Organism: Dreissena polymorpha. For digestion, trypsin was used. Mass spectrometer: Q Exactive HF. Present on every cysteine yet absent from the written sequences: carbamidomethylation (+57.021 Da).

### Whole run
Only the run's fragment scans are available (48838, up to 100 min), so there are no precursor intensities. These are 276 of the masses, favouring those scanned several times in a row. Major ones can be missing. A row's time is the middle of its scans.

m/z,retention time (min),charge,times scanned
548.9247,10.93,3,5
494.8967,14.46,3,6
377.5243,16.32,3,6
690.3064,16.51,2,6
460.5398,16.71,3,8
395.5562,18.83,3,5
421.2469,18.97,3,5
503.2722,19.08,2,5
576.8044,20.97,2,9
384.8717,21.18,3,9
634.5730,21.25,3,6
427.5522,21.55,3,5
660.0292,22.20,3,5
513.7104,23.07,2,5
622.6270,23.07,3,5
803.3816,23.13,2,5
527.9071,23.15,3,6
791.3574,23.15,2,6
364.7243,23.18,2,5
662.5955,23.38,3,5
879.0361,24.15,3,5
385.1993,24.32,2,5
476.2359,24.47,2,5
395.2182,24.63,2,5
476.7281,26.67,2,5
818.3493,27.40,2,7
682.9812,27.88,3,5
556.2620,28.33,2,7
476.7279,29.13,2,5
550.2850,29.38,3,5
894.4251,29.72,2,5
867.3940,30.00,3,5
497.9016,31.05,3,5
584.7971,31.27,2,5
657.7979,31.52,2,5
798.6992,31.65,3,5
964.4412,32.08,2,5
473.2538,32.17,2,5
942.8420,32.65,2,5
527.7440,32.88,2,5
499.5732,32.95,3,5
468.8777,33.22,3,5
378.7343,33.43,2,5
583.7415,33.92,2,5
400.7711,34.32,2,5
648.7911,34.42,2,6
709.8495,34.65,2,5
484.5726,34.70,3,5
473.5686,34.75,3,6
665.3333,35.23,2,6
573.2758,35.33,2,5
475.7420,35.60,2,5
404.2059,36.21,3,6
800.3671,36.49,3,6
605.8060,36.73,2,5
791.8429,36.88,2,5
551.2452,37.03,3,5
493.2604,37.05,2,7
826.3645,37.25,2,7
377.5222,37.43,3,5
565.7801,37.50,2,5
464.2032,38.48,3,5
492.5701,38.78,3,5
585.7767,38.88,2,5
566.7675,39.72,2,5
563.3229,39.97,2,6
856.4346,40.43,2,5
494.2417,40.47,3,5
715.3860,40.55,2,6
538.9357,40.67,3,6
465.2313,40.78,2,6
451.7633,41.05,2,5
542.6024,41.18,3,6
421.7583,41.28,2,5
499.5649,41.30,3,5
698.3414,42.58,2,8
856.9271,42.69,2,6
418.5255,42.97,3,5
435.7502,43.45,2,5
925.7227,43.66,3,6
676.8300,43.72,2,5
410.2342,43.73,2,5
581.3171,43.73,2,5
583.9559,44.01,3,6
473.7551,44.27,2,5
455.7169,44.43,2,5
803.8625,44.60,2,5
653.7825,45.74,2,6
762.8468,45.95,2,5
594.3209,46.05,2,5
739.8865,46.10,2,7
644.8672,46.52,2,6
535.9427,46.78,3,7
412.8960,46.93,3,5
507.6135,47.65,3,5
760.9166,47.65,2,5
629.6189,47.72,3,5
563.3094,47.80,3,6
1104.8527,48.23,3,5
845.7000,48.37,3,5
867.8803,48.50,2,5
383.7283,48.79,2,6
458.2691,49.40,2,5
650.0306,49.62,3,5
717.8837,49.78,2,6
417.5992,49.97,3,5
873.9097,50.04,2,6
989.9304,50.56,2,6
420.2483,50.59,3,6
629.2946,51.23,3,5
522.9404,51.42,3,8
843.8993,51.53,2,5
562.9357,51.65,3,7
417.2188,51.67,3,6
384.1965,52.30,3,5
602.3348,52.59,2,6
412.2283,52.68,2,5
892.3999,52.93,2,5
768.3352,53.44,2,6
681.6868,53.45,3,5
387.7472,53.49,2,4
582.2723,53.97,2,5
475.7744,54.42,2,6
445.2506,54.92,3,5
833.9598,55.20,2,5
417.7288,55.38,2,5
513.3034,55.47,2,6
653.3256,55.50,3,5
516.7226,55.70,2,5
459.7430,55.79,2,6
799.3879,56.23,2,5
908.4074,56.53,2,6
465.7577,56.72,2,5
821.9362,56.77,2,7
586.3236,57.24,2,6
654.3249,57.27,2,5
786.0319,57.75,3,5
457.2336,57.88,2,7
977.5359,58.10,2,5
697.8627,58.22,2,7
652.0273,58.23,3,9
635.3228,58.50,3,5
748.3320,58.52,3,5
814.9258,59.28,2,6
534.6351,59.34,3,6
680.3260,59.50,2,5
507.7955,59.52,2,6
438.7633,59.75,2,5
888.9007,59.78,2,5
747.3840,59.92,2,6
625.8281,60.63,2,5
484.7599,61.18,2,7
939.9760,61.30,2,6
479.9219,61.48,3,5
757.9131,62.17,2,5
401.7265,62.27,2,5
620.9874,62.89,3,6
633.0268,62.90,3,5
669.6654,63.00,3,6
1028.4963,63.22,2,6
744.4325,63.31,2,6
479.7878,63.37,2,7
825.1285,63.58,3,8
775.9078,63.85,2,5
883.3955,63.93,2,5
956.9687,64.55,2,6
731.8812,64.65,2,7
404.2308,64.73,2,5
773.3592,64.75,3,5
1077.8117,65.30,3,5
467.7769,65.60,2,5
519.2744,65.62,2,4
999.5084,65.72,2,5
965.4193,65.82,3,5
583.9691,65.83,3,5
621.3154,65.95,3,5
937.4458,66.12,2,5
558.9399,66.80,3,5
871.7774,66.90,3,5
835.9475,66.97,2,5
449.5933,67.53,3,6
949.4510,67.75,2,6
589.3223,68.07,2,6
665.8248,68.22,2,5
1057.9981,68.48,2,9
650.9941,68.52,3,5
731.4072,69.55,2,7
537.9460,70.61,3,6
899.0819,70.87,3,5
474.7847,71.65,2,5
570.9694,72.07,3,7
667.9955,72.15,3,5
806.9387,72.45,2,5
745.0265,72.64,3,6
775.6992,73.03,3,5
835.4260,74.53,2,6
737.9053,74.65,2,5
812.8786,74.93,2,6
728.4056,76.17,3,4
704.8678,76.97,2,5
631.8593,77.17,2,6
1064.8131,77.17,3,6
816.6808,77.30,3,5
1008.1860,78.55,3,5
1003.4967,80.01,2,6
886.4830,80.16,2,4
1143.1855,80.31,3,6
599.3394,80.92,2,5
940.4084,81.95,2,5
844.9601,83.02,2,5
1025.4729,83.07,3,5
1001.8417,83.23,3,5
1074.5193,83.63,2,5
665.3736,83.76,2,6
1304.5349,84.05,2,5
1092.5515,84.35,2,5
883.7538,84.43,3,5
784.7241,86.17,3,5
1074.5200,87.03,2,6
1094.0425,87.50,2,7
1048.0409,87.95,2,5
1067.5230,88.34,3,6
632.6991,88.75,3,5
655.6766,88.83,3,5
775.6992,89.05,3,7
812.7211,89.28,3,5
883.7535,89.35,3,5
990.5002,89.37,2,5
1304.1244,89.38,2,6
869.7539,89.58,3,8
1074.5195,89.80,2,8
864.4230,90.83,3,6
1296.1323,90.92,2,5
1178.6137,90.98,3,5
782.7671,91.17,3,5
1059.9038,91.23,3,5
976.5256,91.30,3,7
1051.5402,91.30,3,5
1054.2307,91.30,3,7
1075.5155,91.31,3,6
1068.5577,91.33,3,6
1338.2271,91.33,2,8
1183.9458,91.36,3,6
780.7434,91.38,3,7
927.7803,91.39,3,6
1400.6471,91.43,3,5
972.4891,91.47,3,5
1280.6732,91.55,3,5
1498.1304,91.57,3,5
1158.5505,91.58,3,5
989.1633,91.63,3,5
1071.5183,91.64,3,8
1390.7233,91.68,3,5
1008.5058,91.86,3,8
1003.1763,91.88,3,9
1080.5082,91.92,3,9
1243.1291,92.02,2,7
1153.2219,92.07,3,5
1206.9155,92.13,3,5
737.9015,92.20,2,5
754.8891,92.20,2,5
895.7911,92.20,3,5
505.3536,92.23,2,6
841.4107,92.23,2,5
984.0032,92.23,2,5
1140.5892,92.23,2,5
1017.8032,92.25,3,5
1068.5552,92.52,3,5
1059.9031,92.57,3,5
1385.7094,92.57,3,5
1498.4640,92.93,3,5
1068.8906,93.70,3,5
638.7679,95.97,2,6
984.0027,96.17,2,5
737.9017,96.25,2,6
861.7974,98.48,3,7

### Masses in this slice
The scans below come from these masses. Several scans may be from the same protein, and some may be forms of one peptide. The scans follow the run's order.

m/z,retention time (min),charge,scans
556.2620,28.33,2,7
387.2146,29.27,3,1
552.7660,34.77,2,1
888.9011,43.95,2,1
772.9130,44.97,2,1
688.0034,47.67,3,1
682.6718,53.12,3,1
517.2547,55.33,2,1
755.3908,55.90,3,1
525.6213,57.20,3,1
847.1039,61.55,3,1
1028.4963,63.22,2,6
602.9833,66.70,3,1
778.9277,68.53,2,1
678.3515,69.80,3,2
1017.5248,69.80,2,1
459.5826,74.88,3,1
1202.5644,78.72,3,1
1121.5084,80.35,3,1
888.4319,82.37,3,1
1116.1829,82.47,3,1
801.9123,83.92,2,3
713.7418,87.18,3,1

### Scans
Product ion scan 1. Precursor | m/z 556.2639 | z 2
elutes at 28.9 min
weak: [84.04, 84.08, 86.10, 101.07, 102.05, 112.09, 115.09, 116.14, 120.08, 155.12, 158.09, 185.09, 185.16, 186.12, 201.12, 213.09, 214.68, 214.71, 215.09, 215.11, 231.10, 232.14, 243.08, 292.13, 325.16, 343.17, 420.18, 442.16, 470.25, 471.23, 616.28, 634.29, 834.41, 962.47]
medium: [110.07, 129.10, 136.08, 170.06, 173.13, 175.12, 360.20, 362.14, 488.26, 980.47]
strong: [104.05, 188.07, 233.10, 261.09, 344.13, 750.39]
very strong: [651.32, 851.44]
Plausible peptides: {"METVYQQGR": 0.99}
Protein: VWFD domain-containing protein (DPMN_105036, A0A9D4H8U5)
Peaks accounted for: 651.32 = y5+ | 851.44 = y7+ | 233.10 = a2+ | 104.05 = Imm-M | 261.09 = b2+ | 750.39 = y6+ | 344.13 = b3-H2O+ | 173.13 = TV-CO internal | 488.26 = y4+ | 362.14 = b3+ | 136.08 = Imm-Y | 980.47 = y8+ | 360.20 = y3+ | 175.12 = y1+ | 292.13 = YQ internal | 962.47 = y8-H2O+ | 232.14 = y2+ | 213.09 = ET-H2O internal | 158.09 = y1-NH3+ | 201.12 = TV internal | 471.23 = y4-NH3+ | 634.29 = y5-NH3+ | 84.04 = Imm-E-H2O | 343.17 = y3-NH3+ | 101.07 = Imm-Q | 112.09 = Imm-R-NH3 | 102.05 = Imm-E | 231.10 = ET internal | 243.08 = b2-H2O+ | 215.11 = y2-NH3+ | 834.41 = y7-NH3+

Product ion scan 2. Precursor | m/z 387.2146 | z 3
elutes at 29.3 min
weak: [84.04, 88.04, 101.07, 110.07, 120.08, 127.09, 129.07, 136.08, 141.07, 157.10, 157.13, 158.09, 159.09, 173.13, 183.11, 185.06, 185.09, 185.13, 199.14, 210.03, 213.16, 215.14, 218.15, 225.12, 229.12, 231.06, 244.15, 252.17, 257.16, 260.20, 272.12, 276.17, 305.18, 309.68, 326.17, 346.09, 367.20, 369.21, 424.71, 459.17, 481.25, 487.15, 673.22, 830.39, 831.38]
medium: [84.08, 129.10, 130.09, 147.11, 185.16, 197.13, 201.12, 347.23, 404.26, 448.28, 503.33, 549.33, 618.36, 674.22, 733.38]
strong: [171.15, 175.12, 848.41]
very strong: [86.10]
Plausible peptides: {"VVIDDDVKTR": 0.99}
Protein: VWFD domain-containing protein (DPMN_105036, A0A9D4H8U5)
Peaks accounted for: 86.10 = Imm-L/I | 848.41 = y7+ | 171.15 = a2+ | 175.12 = y1+ | 185.16 = VI-CO internal | 503.33 = y4+ | 733.38 = y6+ | 404.26 = y3+ | 84.08 = Imm-K-NH3 | 618.36 = y5+ | 201.12 = ID-CO internal | 424.71 = y7++ | 276.17 = y2+ | 367.20 = y6++ | 199.14 = b2+ | 252.17 = y4++ | 481.25 = y8++ | 229.12 = ID internal | 346.09 = DDD internal | 231.06 = DD internal | 213.16 = VI internal | 309.68 = y5++ | 158.09 = y1-NH3+ | 831.38 = y7-NH3+ | 88.04 = Imm-D | 459.17 = IDDD internal

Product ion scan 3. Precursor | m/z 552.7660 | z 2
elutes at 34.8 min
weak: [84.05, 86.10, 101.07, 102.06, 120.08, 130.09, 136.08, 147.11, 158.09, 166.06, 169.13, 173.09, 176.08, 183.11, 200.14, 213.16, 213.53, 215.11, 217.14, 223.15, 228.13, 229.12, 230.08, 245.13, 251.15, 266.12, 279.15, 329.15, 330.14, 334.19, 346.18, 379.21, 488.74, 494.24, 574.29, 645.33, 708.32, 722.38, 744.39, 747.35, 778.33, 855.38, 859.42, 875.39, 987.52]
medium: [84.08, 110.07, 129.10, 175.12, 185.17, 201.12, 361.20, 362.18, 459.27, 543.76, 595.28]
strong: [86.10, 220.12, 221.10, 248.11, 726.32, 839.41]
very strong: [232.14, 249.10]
Plausible peptides: {"QHIMTFDGR": 0.99}
Protein: VWFD domain-containing protein (DPMN_105036, A0A9D4H8U5)
Peaks accounted for: 249.10 = b2-NH3+ | 232.14 = y2+ | 726.32 = y6+ | 86.10 = Imm-L/I | 839.41 = y7+ | 248.11 = b2-H2O+ | 110.07 = Imm-H | 595.28 = y5+ | 362.18 = b3-NH3+ | 543.76 = precursor-H2O++ | 361.20 = b3-H2O+ | 175.12 = y1+ | 266.12 = b2+ | 158.09 = y1-NH3+ | 120.08 = Imm-F | 494.24 = y4+ | 215.11 = y2-NH3+ | 223.15 = HI-CO internal | 379.21 = b3+ | 251.15 = HI internal | 84.05 = Imm-Q-NH3 | 101.07 = a1+ | 346.18 = IMT internal | 217.14 = IM-CO internal | 488.74 = y8++ | 855.38 = b7-H2O+ | 330.14 = y3-NH3+ | 708.32 = y6-H2O+ | 245.13 = IM internal

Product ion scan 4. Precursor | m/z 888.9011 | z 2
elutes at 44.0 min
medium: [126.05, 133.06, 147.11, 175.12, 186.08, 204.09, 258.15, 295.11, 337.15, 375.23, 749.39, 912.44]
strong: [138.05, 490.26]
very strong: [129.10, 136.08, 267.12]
Plausible peptides: {"MYNNNDLYMKDVEK": 0.90}
Protein: VWFD domain-containing protein (DPMN_105036, A0A9D4H8U5)
Peaks accounted for: 267.12 = a2+ | 129.10 = y1-H2O+ | 136.08 = Imm-Y | 490.26 = y4+ | 147.11 = y1+ | 912.44 = y7+ | 749.39 = y6+ | 258.15 = y2-H2O+ | 295.11 = b2+ | 375.23 = y3+

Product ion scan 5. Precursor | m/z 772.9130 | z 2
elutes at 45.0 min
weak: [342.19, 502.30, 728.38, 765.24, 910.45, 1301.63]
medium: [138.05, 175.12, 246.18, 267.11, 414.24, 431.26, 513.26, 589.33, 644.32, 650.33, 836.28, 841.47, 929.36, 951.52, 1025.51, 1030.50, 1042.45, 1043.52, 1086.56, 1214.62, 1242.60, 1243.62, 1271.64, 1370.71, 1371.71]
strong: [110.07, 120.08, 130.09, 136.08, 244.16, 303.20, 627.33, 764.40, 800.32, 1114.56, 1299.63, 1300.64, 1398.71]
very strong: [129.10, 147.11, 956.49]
Plausible peptides: {"RGQWVTLDSAQGVK": 0.99}
Protein: VWFD domain-containing protein (DPMN_105036, A0A9D4H8U5)
Peaks accounted for: 129.10 = y1-H2O+ | 956.49 = b8+ | 147.11 = y1+ | 1114.56 = b10+ | 130.09 = y1-NH3+ | 303.20 = y3+ | 1300.64 = b12+ isotope | 1299.63 = b12+ | 764.40 = precursor-NH3++ | 627.33 = b5+ | 1398.71 = b13+ | 589.33 = y6+ | 1214.62 = a11+ | 1043.52 = b9+ | 246.18 = y2+ | 431.26 = y4+ | 841.47 = b7+ | 1371.71 = y13-NH3+ | 1370.71 = y13-H2O+ | 650.33 = b12++ | 1242.60 = b11+ | 513.26 = b9-H2O++ | 414.24 = y4-NH3+ | 1025.51 = b9-H2O+ | 502.30 = y5+ | 728.38 = b6+ | 342.19 = b3+

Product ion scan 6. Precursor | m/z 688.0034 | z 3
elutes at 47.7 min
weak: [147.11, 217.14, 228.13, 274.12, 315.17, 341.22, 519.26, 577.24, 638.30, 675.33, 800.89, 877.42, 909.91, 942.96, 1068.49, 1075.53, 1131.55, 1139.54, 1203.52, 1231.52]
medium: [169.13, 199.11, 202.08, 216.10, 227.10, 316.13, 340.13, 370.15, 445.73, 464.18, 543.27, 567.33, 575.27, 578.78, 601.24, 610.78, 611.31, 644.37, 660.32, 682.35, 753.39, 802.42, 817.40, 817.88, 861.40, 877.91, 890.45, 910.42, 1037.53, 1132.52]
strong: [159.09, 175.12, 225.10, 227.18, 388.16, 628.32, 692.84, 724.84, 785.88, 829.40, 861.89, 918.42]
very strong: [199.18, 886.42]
Plausible peptides: {"LLNSWEVAGTCRPQM[Oxidation]QR": 0.99}
Protein: VWFD domain-containing protein (DPMN_105036, A0A9D4H8U5)
Peaks accounted for: 886.42 = y15-CH4SO++ | 199.18 = a2+ | 692.84 = y12-CH4SO++ | 829.40 = y14-CH4SO++ | 175.12 = y1+ | 724.84 = y12++ | 227.18 = b2+ | 388.16 = NSW internal | 628.32 = y11-CH4SO++ | 785.88 = y13-CH4SO++ | 918.42 = y15++ | 159.09 = Imm-W | 861.89 = y14++ isotope | 660.32 = y11++ | 610.78 = y10++ | 578.78 = y10-CH4SO++ | 817.88 = y13++ | 861.40 = y14++ | 575.27 = y9++ | 543.27 = y9-CH4SO++ | 370.15 = NSW-H2O internal | 909.91 = y15-NH3++ | 341.22 = b3+ | 228.13 = VAG internal | 675.33 = y5+ | 1203.52 = y10-NH3+ | 315.17 = LNS internal

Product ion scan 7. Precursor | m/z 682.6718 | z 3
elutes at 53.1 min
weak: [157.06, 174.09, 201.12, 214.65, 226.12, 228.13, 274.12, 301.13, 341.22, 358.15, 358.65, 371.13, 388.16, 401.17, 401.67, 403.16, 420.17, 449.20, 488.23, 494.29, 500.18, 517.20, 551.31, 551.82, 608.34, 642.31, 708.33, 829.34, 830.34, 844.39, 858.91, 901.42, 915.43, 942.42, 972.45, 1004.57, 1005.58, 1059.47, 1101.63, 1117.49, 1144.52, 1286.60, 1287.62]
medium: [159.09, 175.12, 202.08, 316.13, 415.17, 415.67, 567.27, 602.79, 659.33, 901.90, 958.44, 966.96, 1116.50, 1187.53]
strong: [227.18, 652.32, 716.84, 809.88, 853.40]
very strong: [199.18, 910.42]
Compared with scan 6, the neutral mass is about 15.99 Da lighter. The peaks in common include that scan's b2+, b3+ and y1+. Shifted by that mass, divided by the ion's charge: that scan's y5+ to 659.33, y9++ to 567.27, y10++ to 602.79, y11++ to 652.32, y12++ to 716.84.
Plausible peptides: {"LLNSWEVAGTCRPQMQR": 0.99}
Protein: VWFD domain-containing protein (DPMN_105036, A0A9D4H8U5)
Peaks accounted for: 910.42 = y15++ | 199.18 = a2+ | 716.84 = y12++ | 853.40 = y14++ | 652.32 = y11++ | 809.88 = y13++ | 227.18 = b2+ | 602.79 = y10++ | 159.09 = Imm-W | 175.12 = y1+ | 659.33 = y5+ | 901.90 = y15-NH3++ | 1187.53 = y10-NH3+ | 1116.50 = y9-NH3+ | 567.27 = y9++ | 966.96 = y16++ | 202.08 = NS internal | 958.44 = y7-NH3+ | 316.13 = WE internal | 1286.60 = y11-NH3+ | 517.20 = NSWE internal | 226.12 = PQ internal | 388.16 = NSW internal | 228.13 = LN internal | 844.39 = y14-H2O++ | 708.33 = y12-NH3++ | 642.31 = y5-NH3+ | 174.09 = NS-CO internal | 274.12 = SW internal | 403.16 = SWE internal | 901.42 = y15-H2O++ | 488.23 = y7++ | 341.22 = b3+

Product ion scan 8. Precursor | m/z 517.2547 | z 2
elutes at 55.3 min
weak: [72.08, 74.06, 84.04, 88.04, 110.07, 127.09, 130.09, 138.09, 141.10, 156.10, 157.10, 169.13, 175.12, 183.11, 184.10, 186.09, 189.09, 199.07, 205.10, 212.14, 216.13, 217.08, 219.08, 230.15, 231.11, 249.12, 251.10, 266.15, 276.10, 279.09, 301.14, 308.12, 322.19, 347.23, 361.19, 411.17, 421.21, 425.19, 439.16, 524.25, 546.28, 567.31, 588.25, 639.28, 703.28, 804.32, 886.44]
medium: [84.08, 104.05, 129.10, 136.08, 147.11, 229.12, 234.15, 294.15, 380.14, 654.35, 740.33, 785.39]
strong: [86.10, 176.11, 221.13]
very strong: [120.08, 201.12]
Plausible peptides: {"FTMSGYLSK": 0.99}
Protein: VWFD domain-containing protein (DPMN_105036, A0A9D4H8U5)
Peaks accounted for: 201.12 = LS internal | 120.08 = Imm-F | 86.10 = Imm-L/I | 221.13 = a2+ | 129.10 = y1-H2O+ | 136.08 = Imm-Y | 654.35 = y6+ | 785.39 = y7+ | 104.05 = Imm-M | 234.15 = y2+ | 147.11 = y1+ | 84.08 = Imm-K-NH3 | 249.12 = b2+ | 347.23 = y3+ | 308.12 = SGY internal | 231.11 = b2-H2O+ | 183.11 = LS-H2O internal | 886.44 = y8+ | 130.09 = y1-NH3+ | 74.06 = Imm-T | 567.31 = y5+ | 216.13 = y2-H2O+ | 421.21 = SGYL internal | 276.10 = MSG internal | 219.08 = MS internal | 439.16 = MSGY internal
Probable co-eluting peptide: DLTDYMM[Oxidation]K, charge 2, m/z 516.72; its peaks: 229.12 = b2+ | 294.15 = y2+ | 425.19 = y3+ | 588.25 = y4+ | 703.28 = y5+ | 804.32 = y6+

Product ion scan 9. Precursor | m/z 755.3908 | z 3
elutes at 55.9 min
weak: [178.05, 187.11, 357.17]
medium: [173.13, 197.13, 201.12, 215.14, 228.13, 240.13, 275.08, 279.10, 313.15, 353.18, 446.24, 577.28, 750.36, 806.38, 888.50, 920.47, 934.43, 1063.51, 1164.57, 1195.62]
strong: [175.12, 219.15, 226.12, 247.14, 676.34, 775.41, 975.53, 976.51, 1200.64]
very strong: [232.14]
Plausible peptides: {"YDGNQKDLKPQSIVVMVDGR isolated at M+2": 0.95}
Protein: VWFD domain-containing protein (DPMN_105036, A0A9D4H8U5)
Peaks accounted for: 232.14 = y2+ | 775.41 = y7+ | 975.53 = y9+ | 1200.64 = y11+ | 676.34 = y6+ | 226.12 = PQ internal | 175.12 = y1+ | 279.10 = b2+ | 201.12 = SI internal | 934.43 = b8+ | 577.28 = y5+ | 313.15 = PQS internal | 888.50 = y8+ | 173.13 = SI-CO internal | 446.24 = y4+

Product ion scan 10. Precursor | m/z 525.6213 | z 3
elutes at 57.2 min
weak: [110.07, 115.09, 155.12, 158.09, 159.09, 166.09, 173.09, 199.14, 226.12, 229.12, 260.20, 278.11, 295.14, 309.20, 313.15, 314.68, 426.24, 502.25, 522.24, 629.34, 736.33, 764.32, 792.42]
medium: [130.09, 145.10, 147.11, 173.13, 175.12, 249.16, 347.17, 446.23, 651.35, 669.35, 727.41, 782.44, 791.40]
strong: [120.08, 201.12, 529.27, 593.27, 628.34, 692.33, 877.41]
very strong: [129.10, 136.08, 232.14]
Plausible peptides: {"DLKPQSIVVM[Oxidation]VDGR isolated at M+2": 0.99}
Protein: VWFD domain-containing protein (DPMN_105036, A0A9D4H8U5)
Peaks accounted for: 232.14 = y2+ | 628.34 = y6-CH4SO+ | 593.27 = y5+ | 692.33 = y6+ | 529.27 = y5-CH4SO+ | 201.12 = a2+ | 669.35 = b6+ | 175.12 = y1+ | 782.44 = b7+ | 446.23 = y4+ | 727.41 = y7-CH4SO+ | 651.35 = b6-H2O+ | 347.17 = y3+ | 791.40 = y7+ | 229.12 = b2+ | 313.15 = PQS internal | 158.09 = y1-NH3+ | 426.24 = PQSI internal | 295.14 = PQS-H2O internal

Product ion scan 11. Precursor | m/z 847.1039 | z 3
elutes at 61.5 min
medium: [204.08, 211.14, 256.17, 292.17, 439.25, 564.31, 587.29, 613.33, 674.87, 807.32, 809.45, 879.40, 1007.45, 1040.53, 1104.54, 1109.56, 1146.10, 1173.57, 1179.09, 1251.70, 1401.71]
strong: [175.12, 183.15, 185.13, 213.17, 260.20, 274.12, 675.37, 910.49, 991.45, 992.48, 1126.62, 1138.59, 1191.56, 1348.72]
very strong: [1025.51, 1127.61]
Plausible peptides: {"AIASSM[Oxidation]REELSPIIDTYKEEIK": 0.99}
Protein: VWFD domain-containing protein (DPMN_105036, A0A9D4H8U5)
Peaks accounted for: 1025.51 = y8+ | 1191.56 = b11+ | 1138.59 = y9+ | 910.49 = y7+ | 1348.72 = y11+ | 185.13 = b2+ | 991.45 = b9+ | 260.20 = y2+ | 183.15 = PI-CO internal | 675.37 = y11++ isotope | 674.87 = y11++ | 587.29 = b11-H2O++ | 1251.70 = y10+ | 211.14 = PI internal | 1104.54 = b10+ | 439.25 = PIID internal | 1173.57 = b11-H2O+ | 256.17 = b3+ | 1401.71 = b13+ | 809.45 = y6+ | 292.17 = YK internal

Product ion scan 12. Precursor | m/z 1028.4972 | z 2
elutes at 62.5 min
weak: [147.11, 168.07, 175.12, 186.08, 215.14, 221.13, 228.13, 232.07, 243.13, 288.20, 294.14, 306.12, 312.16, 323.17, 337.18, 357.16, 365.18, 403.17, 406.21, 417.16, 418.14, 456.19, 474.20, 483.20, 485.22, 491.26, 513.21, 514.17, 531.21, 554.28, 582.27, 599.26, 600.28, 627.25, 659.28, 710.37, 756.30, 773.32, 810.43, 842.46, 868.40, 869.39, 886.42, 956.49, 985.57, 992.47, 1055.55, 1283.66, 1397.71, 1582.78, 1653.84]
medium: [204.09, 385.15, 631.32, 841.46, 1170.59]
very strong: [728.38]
Plausible peptides: {"EICAGQNIDVDLPPQCVK": 0.99}
Protein: VWFD domain-containing protein (DPMN_105036, A0A9D4H8U5)
Peaks accounted for: 728.38 = y6+ | 841.46 = y7+ | 1170.59 = y10+ | 385.15 = b3-H2O+ | 631.32 = y5+ | 956.49 = y8+ | 1397.71 = y12+ | 406.21 = y3+ | 403.17 = b3+ | 456.19 = b4-H2O+ | 582.27 = PPQCV internal | 1055.55 = y9+ | 215.14 = a2+ | 1283.66 = y11+ | 232.07 = CA internal | 417.16 = CAGQ internal | 868.40 = b8-H2O+ | 323.17 = PPQ internal | 773.32 = b7+ | 483.20 = PPQC internal | 1582.78 = y14+ | 243.13 = b2+ | 756.30 = b7-NH3+ | 147.11 = y1+ | 886.42 = b8+ | 513.21 = b5-H2O+ | 1653.84 = y15+ | 869.39 = b8-NH3+ | 659.28 = b6+ | 474.20 = b4+ | 228.13 = NI internal

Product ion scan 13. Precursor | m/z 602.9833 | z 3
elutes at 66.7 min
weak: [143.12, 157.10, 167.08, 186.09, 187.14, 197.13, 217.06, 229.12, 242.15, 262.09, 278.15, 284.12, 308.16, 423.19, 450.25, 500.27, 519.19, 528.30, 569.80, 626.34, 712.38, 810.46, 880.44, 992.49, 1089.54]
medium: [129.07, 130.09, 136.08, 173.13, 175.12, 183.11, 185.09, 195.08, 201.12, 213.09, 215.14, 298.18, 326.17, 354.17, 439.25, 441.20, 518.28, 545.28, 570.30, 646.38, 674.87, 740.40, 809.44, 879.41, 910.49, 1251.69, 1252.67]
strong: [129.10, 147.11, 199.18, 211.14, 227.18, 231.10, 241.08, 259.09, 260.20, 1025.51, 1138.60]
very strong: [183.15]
Relative to scan 11, this peptide measures about 732.36 Da lighter. Shared peaks include that scan's y2+, y6+, y7+, y8+, y9+, y10+ and y11++. Moved by the same mass: scan 11's b9+ to 259.09 (b2+ here).
Plausible peptides: {"EELSPIIDTYKEEIK": 0.99}
Protein: VWFD domain-containing protein (DPMN_105036, A0A9D4H8U5)
Peaks accounted for: 183.15 = PI-CO internal | 1138.60 = y9+ | 211.14 = PI internal | 129.10 = y1-H2O+ | 147.11 = y1+ | 231.10 = a2+ | 1025.51 = y8+ | 241.08 = b2-H2O+ | 199.18 = II-CO internal | 259.09 = b2+ | 260.20 = y2+ | 227.18 = II internal | 910.49 = y7+ | 173.13 = LS-CO internal | 130.09 = y1-NH3+ | 136.08 = Imm-Y | 674.87 = y11++ | 201.12 = LS internal | 185.09 = SP internal | 298.18 = LSP internal | 646.38 = y5+ | 1251.69 = y10+ | 439.25 = PIID internal | 441.20 = b4-H2O+ | 354.17 = b3-H2O+ | 518.28 = y4+ | 809.44 = y6+ | 183.11 = LS-H2O internal | 167.08 = SP-H2O internal | 157.10 = SP-CO internal | 626.34 = y10++ | 569.80 = y9++ | 500.27 = y4-H2O+ | 229.12 = ID internal

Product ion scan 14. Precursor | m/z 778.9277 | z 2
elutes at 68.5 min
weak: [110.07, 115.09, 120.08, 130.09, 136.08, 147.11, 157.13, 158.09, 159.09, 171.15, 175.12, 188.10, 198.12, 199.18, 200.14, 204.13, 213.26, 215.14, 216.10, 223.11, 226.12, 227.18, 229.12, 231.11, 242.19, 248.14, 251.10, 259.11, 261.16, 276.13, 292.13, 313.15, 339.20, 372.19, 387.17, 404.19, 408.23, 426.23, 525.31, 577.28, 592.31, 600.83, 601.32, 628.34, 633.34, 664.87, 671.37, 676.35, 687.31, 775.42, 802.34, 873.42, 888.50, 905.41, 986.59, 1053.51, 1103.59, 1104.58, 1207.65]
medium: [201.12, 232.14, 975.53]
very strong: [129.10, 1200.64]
Plausible peptides: {"DLKPQSIVVMVDGR": 0.99}
Protein: VWFD domain-containing protein (DPMN_105036, A0A9D4H8U5)
Peaks accounted for: 1200.64 = y11+ | 232.14 = y2+ | 975.53 = y9+ | 201.12 = a2+ | 775.42 = y7+ | 226.12 = PQ internal | 664.87 = y12++ | 1103.59 = y10+ | 676.35 = y6+ | 888.50 = y8+ | 175.12 = y1+ | 216.10 = QS internal | 313.15 = PQS internal | 577.28 = y5+ | 600.83 = y11++ | 339.20 = b3-H2O+ | 242.19 = LK internal | 592.31 = y11-NH3++ | 229.12 = b2+ | 525.31 = PQSIV internal | 158.09 = y1-NH3+ | 198.12 = PQ-CO internal | 188.10 = QS-CO internal

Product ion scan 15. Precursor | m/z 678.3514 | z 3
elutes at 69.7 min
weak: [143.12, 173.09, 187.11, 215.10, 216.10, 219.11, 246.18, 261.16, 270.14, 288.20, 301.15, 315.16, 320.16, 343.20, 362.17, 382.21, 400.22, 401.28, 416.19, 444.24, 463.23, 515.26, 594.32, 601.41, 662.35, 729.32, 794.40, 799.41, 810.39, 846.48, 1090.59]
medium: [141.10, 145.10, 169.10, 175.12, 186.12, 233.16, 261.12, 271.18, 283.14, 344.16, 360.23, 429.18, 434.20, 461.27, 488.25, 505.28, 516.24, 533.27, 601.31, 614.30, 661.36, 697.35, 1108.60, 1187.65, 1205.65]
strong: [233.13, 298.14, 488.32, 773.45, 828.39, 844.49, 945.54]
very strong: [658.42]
Plausible peptides: {"VDGKPAEMPYTADGLSILR": 0.99}
Protein: VWFD domain-containing protein (DPMN_105036, A0A9D4H8U5)
Peaks accounted for: 658.42 = y6+ | 945.54 = y9+ | 773.45 = y7+ | 844.49 = y8+ | 828.39 = b8+ | 298.14 = PAE internal | 233.13 = PY-CO internal | 488.32 = y4+ | 175.12 = y1+ | 429.18 = PAEM internal | 1108.60 = y10+ | 186.12 = GK internal | 1205.65 = y11+ | 697.35 = b7+ | 344.16 = PYT-H2O internal | 169.10 = PA internal | 261.12 = PY internal | 1187.65 = y11-H2O+ | 145.10 = TA-CO internal | 271.18 = y2-NH3+ | 141.10 = PA-CO internal | 288.20 = y2+ | 594.32 = y11-H2O++ | 362.17 = PYT internal | 401.28 = y3+ | 215.10 = b2+ | 187.11 = a2+ | 1090.59 = y10-H2O+ | 810.39 = b8-H2O+ | 173.09 = TA internal | 382.21 = b4-H2O+ | 400.22 = b4+ | 301.15 = DGK internal | 463.23 = b9++

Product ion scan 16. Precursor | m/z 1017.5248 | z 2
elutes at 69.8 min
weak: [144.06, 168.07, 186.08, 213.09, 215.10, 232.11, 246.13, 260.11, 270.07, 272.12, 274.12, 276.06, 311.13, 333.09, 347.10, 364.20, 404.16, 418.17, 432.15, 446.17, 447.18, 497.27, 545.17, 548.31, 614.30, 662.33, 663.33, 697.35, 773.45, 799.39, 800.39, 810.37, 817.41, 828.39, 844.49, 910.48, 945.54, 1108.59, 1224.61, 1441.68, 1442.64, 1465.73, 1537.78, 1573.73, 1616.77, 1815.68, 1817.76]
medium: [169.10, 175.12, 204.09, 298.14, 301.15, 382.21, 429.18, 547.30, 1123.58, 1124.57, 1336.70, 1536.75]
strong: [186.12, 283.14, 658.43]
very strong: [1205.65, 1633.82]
Plausible peptides: {"VDGKPAEMPYTADGLSILR isolated at M+1": 0.99}
Protein: VWFD domain-containing protein (DPMN_105036, A0A9D4H8U5)
Peaks accounted for: 1205.65 = y11+ | 1633.82 = y15+ | 186.12 = GK internal | 658.43 = y6+ | 1336.70 = y12+ | 298.14 = PAE internal | 429.18 = PAEM internal | 301.15 = DGK internal | 382.21 = b4-H2O+ | 169.10 = PA internal | 175.12 = y1+ | 1536.75 = y14+ | 1465.73 = y13+ | 272.12 = b3+ | 828.39 = b8+ | 844.49 = y8+ | 817.41 = y15++ | 945.54 = y9+ | 800.39 = a8+ | 1108.59 = y10+ | 697.35 = b7+ | 773.45 = y7+ | 215.10 = b2+ | 810.37 = b8-H2O+ | 1616.77 = y15-NH3+ | 497.27 = b5+

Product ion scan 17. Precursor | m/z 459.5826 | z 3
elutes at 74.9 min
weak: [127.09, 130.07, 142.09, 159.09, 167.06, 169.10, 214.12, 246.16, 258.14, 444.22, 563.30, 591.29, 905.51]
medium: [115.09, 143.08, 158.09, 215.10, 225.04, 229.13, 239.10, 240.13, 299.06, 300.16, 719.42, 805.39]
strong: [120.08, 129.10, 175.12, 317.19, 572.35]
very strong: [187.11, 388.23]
Plausible peptides: {"DVEKWFLAAAAR": 0.99}
Protein: VWFD domain-containing protein (DPMN_105036, A0A9D4H8U5)
Peaks accounted for: 187.11 = a2+ | 388.23 = y4+ | 175.12 = y1+ | 120.08 = Imm-F | 317.19 = y3+ | 572.35 = y6+ | 240.13 = EK-H2O internal | 229.13 = y2-NH3+ | 805.39 = b6+ | 143.08 = AA internal | 719.42 = y7+ | 158.09 = y1-NH3+ | 115.09 = AA-CO internal | 215.10 = b2+ | 300.16 = y3-NH3+ | 214.12 = AAA internal | 159.09 = Imm-W | 905.51 = y8+ | 591.29 = EKWF internal | 246.16 = y2+ | 258.14 = EK internal | 444.22 = EKW internal

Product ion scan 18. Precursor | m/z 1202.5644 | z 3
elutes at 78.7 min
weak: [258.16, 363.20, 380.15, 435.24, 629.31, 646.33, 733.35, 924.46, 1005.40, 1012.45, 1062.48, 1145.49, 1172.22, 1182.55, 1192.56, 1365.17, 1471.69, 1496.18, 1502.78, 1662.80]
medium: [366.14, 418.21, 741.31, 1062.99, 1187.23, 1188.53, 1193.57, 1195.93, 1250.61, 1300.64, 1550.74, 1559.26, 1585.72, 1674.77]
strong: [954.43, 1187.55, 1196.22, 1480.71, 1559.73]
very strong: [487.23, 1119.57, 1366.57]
Plausible peptides: {"TRNDQCTEVFDSSLSNLRPCFLMVSPNPYR isolated at M+2": 0.85, "TRNDQCTEVFDSSLSN[Deamidated]LRPCFLMVSPNPYR isolated at M+1": 0.05}
The extra dalton could be deamidation or an isotope peak.
Protein: VWFD domain-containing protein (DPMN_105036, A0A9D4H8U5)
Fragments explained for the first candidate: 487.23 = b4+ | 1119.57 = y19++ | 1366.57 = b11+ | 1480.71 = y12+ | 1196.22 = precursor-NH3+++ | 418.21 = y3-NH3+ | 1250.61 = y21++ | 1062.99 = b18++ isotope | 1550.74 = y26-NH3++ | 258.16 = b2+ | 435.24 = y3+ | 1062.48 = b18++ | 1005.40 = b8+ | 733.35 = y6+ | 629.31 = y5-NH3+ | 646.33 = y5+

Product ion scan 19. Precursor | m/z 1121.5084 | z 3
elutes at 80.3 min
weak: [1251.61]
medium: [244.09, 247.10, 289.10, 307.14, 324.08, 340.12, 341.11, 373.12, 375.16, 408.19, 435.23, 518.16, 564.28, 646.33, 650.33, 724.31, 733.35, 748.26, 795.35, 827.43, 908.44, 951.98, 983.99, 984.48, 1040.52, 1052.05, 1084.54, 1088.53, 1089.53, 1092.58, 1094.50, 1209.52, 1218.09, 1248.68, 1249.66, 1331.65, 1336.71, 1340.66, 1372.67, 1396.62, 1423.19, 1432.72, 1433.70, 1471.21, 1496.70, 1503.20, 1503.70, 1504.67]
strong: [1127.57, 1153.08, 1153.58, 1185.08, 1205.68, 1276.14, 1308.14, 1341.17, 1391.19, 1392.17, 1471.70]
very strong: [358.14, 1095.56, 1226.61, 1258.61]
Plausible peptides: {"NDQCTEVFDSSLSNLRPCFLM[Oxidation]VSPNPYR": 0.90}
Protein: VWFD domain-containing protein (DPMN_105036, A0A9D4H8U5)
Peaks accounted for: 1226.61 = y21-CH4SO++ | 1095.56 = y19-CH4SO++ | 358.14 = b3+ | 1258.61 = y21++ | 1153.58 = y20-CH4SO++ isotope | 1471.70 = y25-CH4SO++ isotope | 1276.14 = y22-CH4SO++ | 1127.57 = y19++ | 1341.17 = y23-CH4SO++ isotope | 1391.19 = y24-CH4SO++ | 1308.14 = y22++ | 1185.08 = y20++ | 1153.08 = y20-CH4SO++ | 1496.70 = y12+ | 1503.70 = y25++ isotope | 518.16 = b4+ | 341.11 = b3-NH3+ | 1471.21 = y25-CH4SO++ | 1340.66 = y23-CH4SO++ | 984.48 = y16++ isotope | 1423.19 = y24++ | 1504.67 = b26-NH3++ | 340.12 = b3-H2O+ | 646.33 = y5+ | 733.35 = y6+ | 951.98 = y16-CH4SO++ | 983.99 = y16++ | 1372.67 = y23++ | 748.26 = b6+ | 435.23 = y3+ | 1040.52 = y17++ | 1503.20 = y25++

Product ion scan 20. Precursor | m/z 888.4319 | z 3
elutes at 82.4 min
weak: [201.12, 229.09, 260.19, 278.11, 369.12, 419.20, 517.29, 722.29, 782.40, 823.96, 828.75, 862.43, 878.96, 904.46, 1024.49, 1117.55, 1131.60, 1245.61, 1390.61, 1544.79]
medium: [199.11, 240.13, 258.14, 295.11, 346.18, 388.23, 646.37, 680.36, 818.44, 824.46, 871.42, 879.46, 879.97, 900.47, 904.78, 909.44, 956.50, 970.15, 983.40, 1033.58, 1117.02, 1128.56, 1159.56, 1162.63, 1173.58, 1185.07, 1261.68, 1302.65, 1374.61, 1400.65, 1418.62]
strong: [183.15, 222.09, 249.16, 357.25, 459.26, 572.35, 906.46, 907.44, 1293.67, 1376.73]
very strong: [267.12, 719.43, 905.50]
Relative to scan 4, this peptide measures about 886.49 Da heavier. Shared peaks include scan 4's b2+. Moved by the same mass: that scan's y1+ to 1033.58 (y9+ here), y4+ to 1376.73 (y12+ here).
Plausible peptides: {"MYNNNDLYMKDVEKWFLAAAAR": 0.99}
Protein: VWFD domain-containing protein (DPMN_105036, A0A9D4H8U5)
Peaks accounted for: 905.50 = y8+ | 267.12 = a2+ | 719.43 = y7+ | 572.35 = y6+ | 1376.73 = y12+ | 459.26 = y5+ | 1033.58 = y9+ | 1162.63 = y10+ | 680.36 = y12-NH3++ | 295.11 = b2+ | 956.50 = y16++ | 240.13 = EK-H2O internal | 1261.68 = y11+ | 388.23 = y4+ | 258.14 = EK internal | 1185.07 = y20++ | 818.44 = y14++ | 278.11 = YN internal | 229.09 = NN internal | 517.29 = y9++

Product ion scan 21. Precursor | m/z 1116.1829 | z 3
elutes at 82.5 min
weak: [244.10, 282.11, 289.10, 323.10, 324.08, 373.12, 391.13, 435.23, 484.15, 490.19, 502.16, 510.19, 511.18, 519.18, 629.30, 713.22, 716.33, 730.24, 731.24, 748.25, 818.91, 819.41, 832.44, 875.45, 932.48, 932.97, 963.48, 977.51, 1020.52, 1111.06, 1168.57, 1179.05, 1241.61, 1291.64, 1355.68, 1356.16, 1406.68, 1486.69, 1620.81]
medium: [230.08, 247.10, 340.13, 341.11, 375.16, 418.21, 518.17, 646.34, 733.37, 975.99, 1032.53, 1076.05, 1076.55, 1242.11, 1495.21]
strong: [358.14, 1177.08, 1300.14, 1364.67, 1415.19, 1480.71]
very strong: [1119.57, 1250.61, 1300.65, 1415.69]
Compared with scan 19, this peptide measures about 15.98 Da lighter. Shared peaks include scan 19's b3+, b4+, b6+, y3+, y5+ and y6+. Moved by the same mass, divided by the ion's charge: scan 19's y12+ to 1480.71, y16++ to 975.99, y17++ to 1032.53, y19++ to 1119.57, y20++ to 1177.08.
Plausible peptides: {"NDQCTEVFDSSLSNLRPCFLMVSPNPYR": 0.99}
Protein: VWFD domain-containing protein (DPMN_105036, A0A9D4H8U5)
Peaks accounted for: 1250.61 = y21++ | 1300.65 = y22++ isotope | 1119.57 = y19++ | 1415.69 = y24++ isotope | 1300.14 = y22++ | 1177.08 = y20++ | 358.14 = b3+ | 1415.19 = y24++ | 1480.71 = y12+ | 1364.67 = y23++ | 1495.21 = y25++ | 1076.55 = y9+ | 230.08 = b2+ | 975.99 = y16++ | 1076.05 = y18++ | 518.17 = b4+ | 733.37 = y6+ | 341.11 = b3-NH3+ | 1032.53 = y17++ | 1242.11 = y21-NH3++ | 646.34 = y5+ | 340.13 = b3-H2O+ | 418.21 = y3-NH3+ | 1356.16 = y23-NH3++ | 730.24 = b6-H2O+ | 819.41 = y13++ isotope | 391.13 = CTE internal | 963.48 = y8+ | 373.12 = CTE-H2O internal | 1486.69 = y25-NH3++ | 818.91 = y13++ | 1355.68 = y23-H2O++ | 875.45 = y14++ | 748.25 = b6+ | 1168.57 = y20-NH3++ | 932.48 = y15++ | 1241.61 = y21-H2O++ | 832.44 = y7+ | 289.10 = QC internal | 731.24 = b6-NH3+ | 435.23 = y3+ | 1111.06 = y19-NH3++ | 1291.64 = y22-NH3++ | 716.33 = y6-NH3+ | 629.30 = y5-NH3+ | 1406.68 = y24-NH3++

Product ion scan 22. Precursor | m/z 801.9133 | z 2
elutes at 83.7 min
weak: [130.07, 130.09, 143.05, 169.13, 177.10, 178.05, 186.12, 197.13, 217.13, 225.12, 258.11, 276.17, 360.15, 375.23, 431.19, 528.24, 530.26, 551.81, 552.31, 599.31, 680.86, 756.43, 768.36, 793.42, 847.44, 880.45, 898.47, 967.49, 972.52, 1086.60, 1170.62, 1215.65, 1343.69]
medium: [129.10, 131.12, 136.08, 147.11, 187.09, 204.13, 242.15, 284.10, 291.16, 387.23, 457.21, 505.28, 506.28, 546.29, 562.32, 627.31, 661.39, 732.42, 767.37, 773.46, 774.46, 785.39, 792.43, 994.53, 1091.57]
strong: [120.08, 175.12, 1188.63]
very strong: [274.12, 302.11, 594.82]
Plausible peptides: {"DWIPPFDAVGTISGK": 0.99}
Protein: VWFD domain-containing protein (DPMN_105036, A0A9D4H8U5)
Peaks accounted for: 594.82 = y12++ | 302.11 = b2+ | 274.12 = a2+ | 1188.63 = y12+ | 120.08 = Imm-F | 129.10 = y1-H2O+ | 284.10 = b2-H2O+ | 1091.57 = y11+ | 291.16 = y3+ | 546.29 = y11++ | 457.21 = PPFD internal | 562.32 = y6+ | 732.42 = y8+ | 994.53 = y10+ | 147.11 = y1+ | 204.13 = y2+ | 661.39 = y7+ | 627.31 = PPFDAV internal | 528.24 = PPFDA internal | 360.15 = PFD internal | 847.44 = y9+ | 130.09 = y1-NH3+ | 530.26 = PFDAV internal | 1170.62 = y12-H2O+ | 431.19 = PFDA internal | 186.12 = y2-H2O+

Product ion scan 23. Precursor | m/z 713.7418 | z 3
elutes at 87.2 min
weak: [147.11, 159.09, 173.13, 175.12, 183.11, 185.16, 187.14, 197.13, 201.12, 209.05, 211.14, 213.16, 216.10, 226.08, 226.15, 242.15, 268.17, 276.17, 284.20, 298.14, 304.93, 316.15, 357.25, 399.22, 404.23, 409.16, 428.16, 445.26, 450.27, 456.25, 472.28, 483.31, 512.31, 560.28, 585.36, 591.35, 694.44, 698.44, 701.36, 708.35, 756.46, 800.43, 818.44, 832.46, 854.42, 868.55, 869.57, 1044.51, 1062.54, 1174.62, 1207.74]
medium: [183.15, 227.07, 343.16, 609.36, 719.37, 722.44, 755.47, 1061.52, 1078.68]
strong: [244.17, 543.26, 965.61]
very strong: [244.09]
Plausible peptides: {"DQVLSDFKQLPLGLLDLPK": 0.99}
Protein: VWFD domain-containing protein (DPMN_105036, A0A9D4H8U5)
Peaks accounted for: 244.09 = b2+ | 965.61 = y9+ | 244.17 = y2+ | 343.16 = b3+ | 755.47 = y7+ | 609.36 = PLGLLD internal | 183.15 = LP-CO internal | 227.07 = b2-NH3+ | 1061.52 = b9+ | 1078.68 = y10+ | 357.25 = y3+ | 399.22 = GLLD internal | 276.17 = FK internal | 585.36 = y5+ | 868.55 = y8+ | 147.11 = y1+ | 226.08 = b2-H2O+ | 298.14 = LSD-H2O internal | 216.10 = a2+ | 226.15 = y2-H2O+ | 483.31 = y9++ | 316.15 = LSD internal | 201.12 = LS internal | 472.28 = y4+ | 1044.51 = b9-NH3+ | 698.44 = y6+ | 185.16 = VL-CO internal | 242.15 = QL internal | 1174.62 = b10+ | 213.16 = VL internal | 268.17 = PLG internal | 456.25 = b4+ | 211.14 = LP internal | 173.13 = LS-CO internal | 183.11 = LS-H2O internal | 404.23 = FKQ internal | 284.20 = LGL internal

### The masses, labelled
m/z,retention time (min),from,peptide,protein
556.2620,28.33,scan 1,METVYQQGR,VWFD domain-containing protein (A0A9D4H8U5)
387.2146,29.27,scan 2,VVIDDDVKTR,VWFD domain-containing protein (A0A9D4H8U5)
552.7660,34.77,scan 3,QHIMTFDGR,VWFD domain-containing protein (A0A9D4H8U5)
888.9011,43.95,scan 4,MYNNNDLYMKDVEK,VWFD domain-containing protein (A0A9D4H8U5)
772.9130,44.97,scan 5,RGQWVTLDSAQGVK,VWFD domain-containing protein (A0A9D4H8U5)
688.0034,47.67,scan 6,LLNSWEVAGTCRPQM[Oxidation]QR,VWFD domain-containing protein (A0A9D4H8U5)
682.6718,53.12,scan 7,LLNSWEVAGTCRPQMQR,VWFD domain-containing protein (A0A9D4H8U5)
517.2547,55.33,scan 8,FTMSGYLSK,VWFD domain-containing protein (A0A9D4H8U5)
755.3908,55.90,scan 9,YDGNQKDLKPQSIVVMVDGR isolated at M+2,VWFD domain-containing protein (A0A9D4H8U5)
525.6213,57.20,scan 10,DLKPQSIVVM[Oxidation]VDGR isolated at M+2,VWFD domain-containing protein (A0A9D4H8U5)
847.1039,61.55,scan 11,AIASSM[Oxidation]REELSPIIDTYKEEIK,VWFD domain-containing protein (A0A9D4H8U5)
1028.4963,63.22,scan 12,EICAGQNIDVDLPPQCVK,VWFD domain-containing protein (A0A9D4H8U5)
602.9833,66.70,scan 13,EELSPIIDTYKEEIK,VWFD domain-containing protein (A0A9D4H8U5)
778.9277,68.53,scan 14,DLKPQSIVVMVDGR,VWFD domain-containing protein (A0A9D4H8U5)
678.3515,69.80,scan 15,VDGKPAEMPYTADGLSILR,VWFD domain-containing protein (A0A9D4H8U5)
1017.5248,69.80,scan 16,VDGKPAEMPYTADGLSILR isolated at M+1,VWFD domain-containing protein (A0A9D4H8U5)
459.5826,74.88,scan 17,DVEKWFLAAAAR,VWFD domain-containing protein (A0A9D4H8U5)
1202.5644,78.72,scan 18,TRNDQCTEVFDSSLSNLRPCFLMVSPNPYR isolated at M+2,VWFD domain-containing protein (A0A9D4H8U5)
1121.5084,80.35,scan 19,NDQCTEVFDSSLSNLRPCFLM[Oxidation]VSPNPYR,VWFD domain-containing protein (A0A9D4H8U5)
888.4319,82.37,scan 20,MYNNNDLYMKDVEKWFLAAAAR,VWFD domain-containing protein (A0A9D4H8U5)
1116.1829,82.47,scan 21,NDQCTEVFDSSLSNLRPCFLMVSPNPYR,VWFD domain-containing protein (A0A9D4H8U5)
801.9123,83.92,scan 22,DWIPPFDAVGTISGK,VWFD domain-containing protein (A0A9D4H8U5)
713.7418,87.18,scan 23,DQVLSDFKQLPLGLLDLPK,VWFD domain-containing protein (A0A9D4H8U5)

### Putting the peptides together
- Scans 1, 2, 3, 4, 5, 6, 7, 8, 9, 10, 11, 12, 13, 14, 15, 16, 17, 18, 19, 20, 21, 22 and 23: 19 peptides of VWFD domain-containing protein (DPMN_105036, A0A9D4H8U5). These scans cover residues 982-1003, 1019-1040, 1052-1060, 1259-1277, 1309-1317, 1350-1373, 1400-1419, 1431-1463, 1514-1568 and 1587-1604 of its 1910 residues.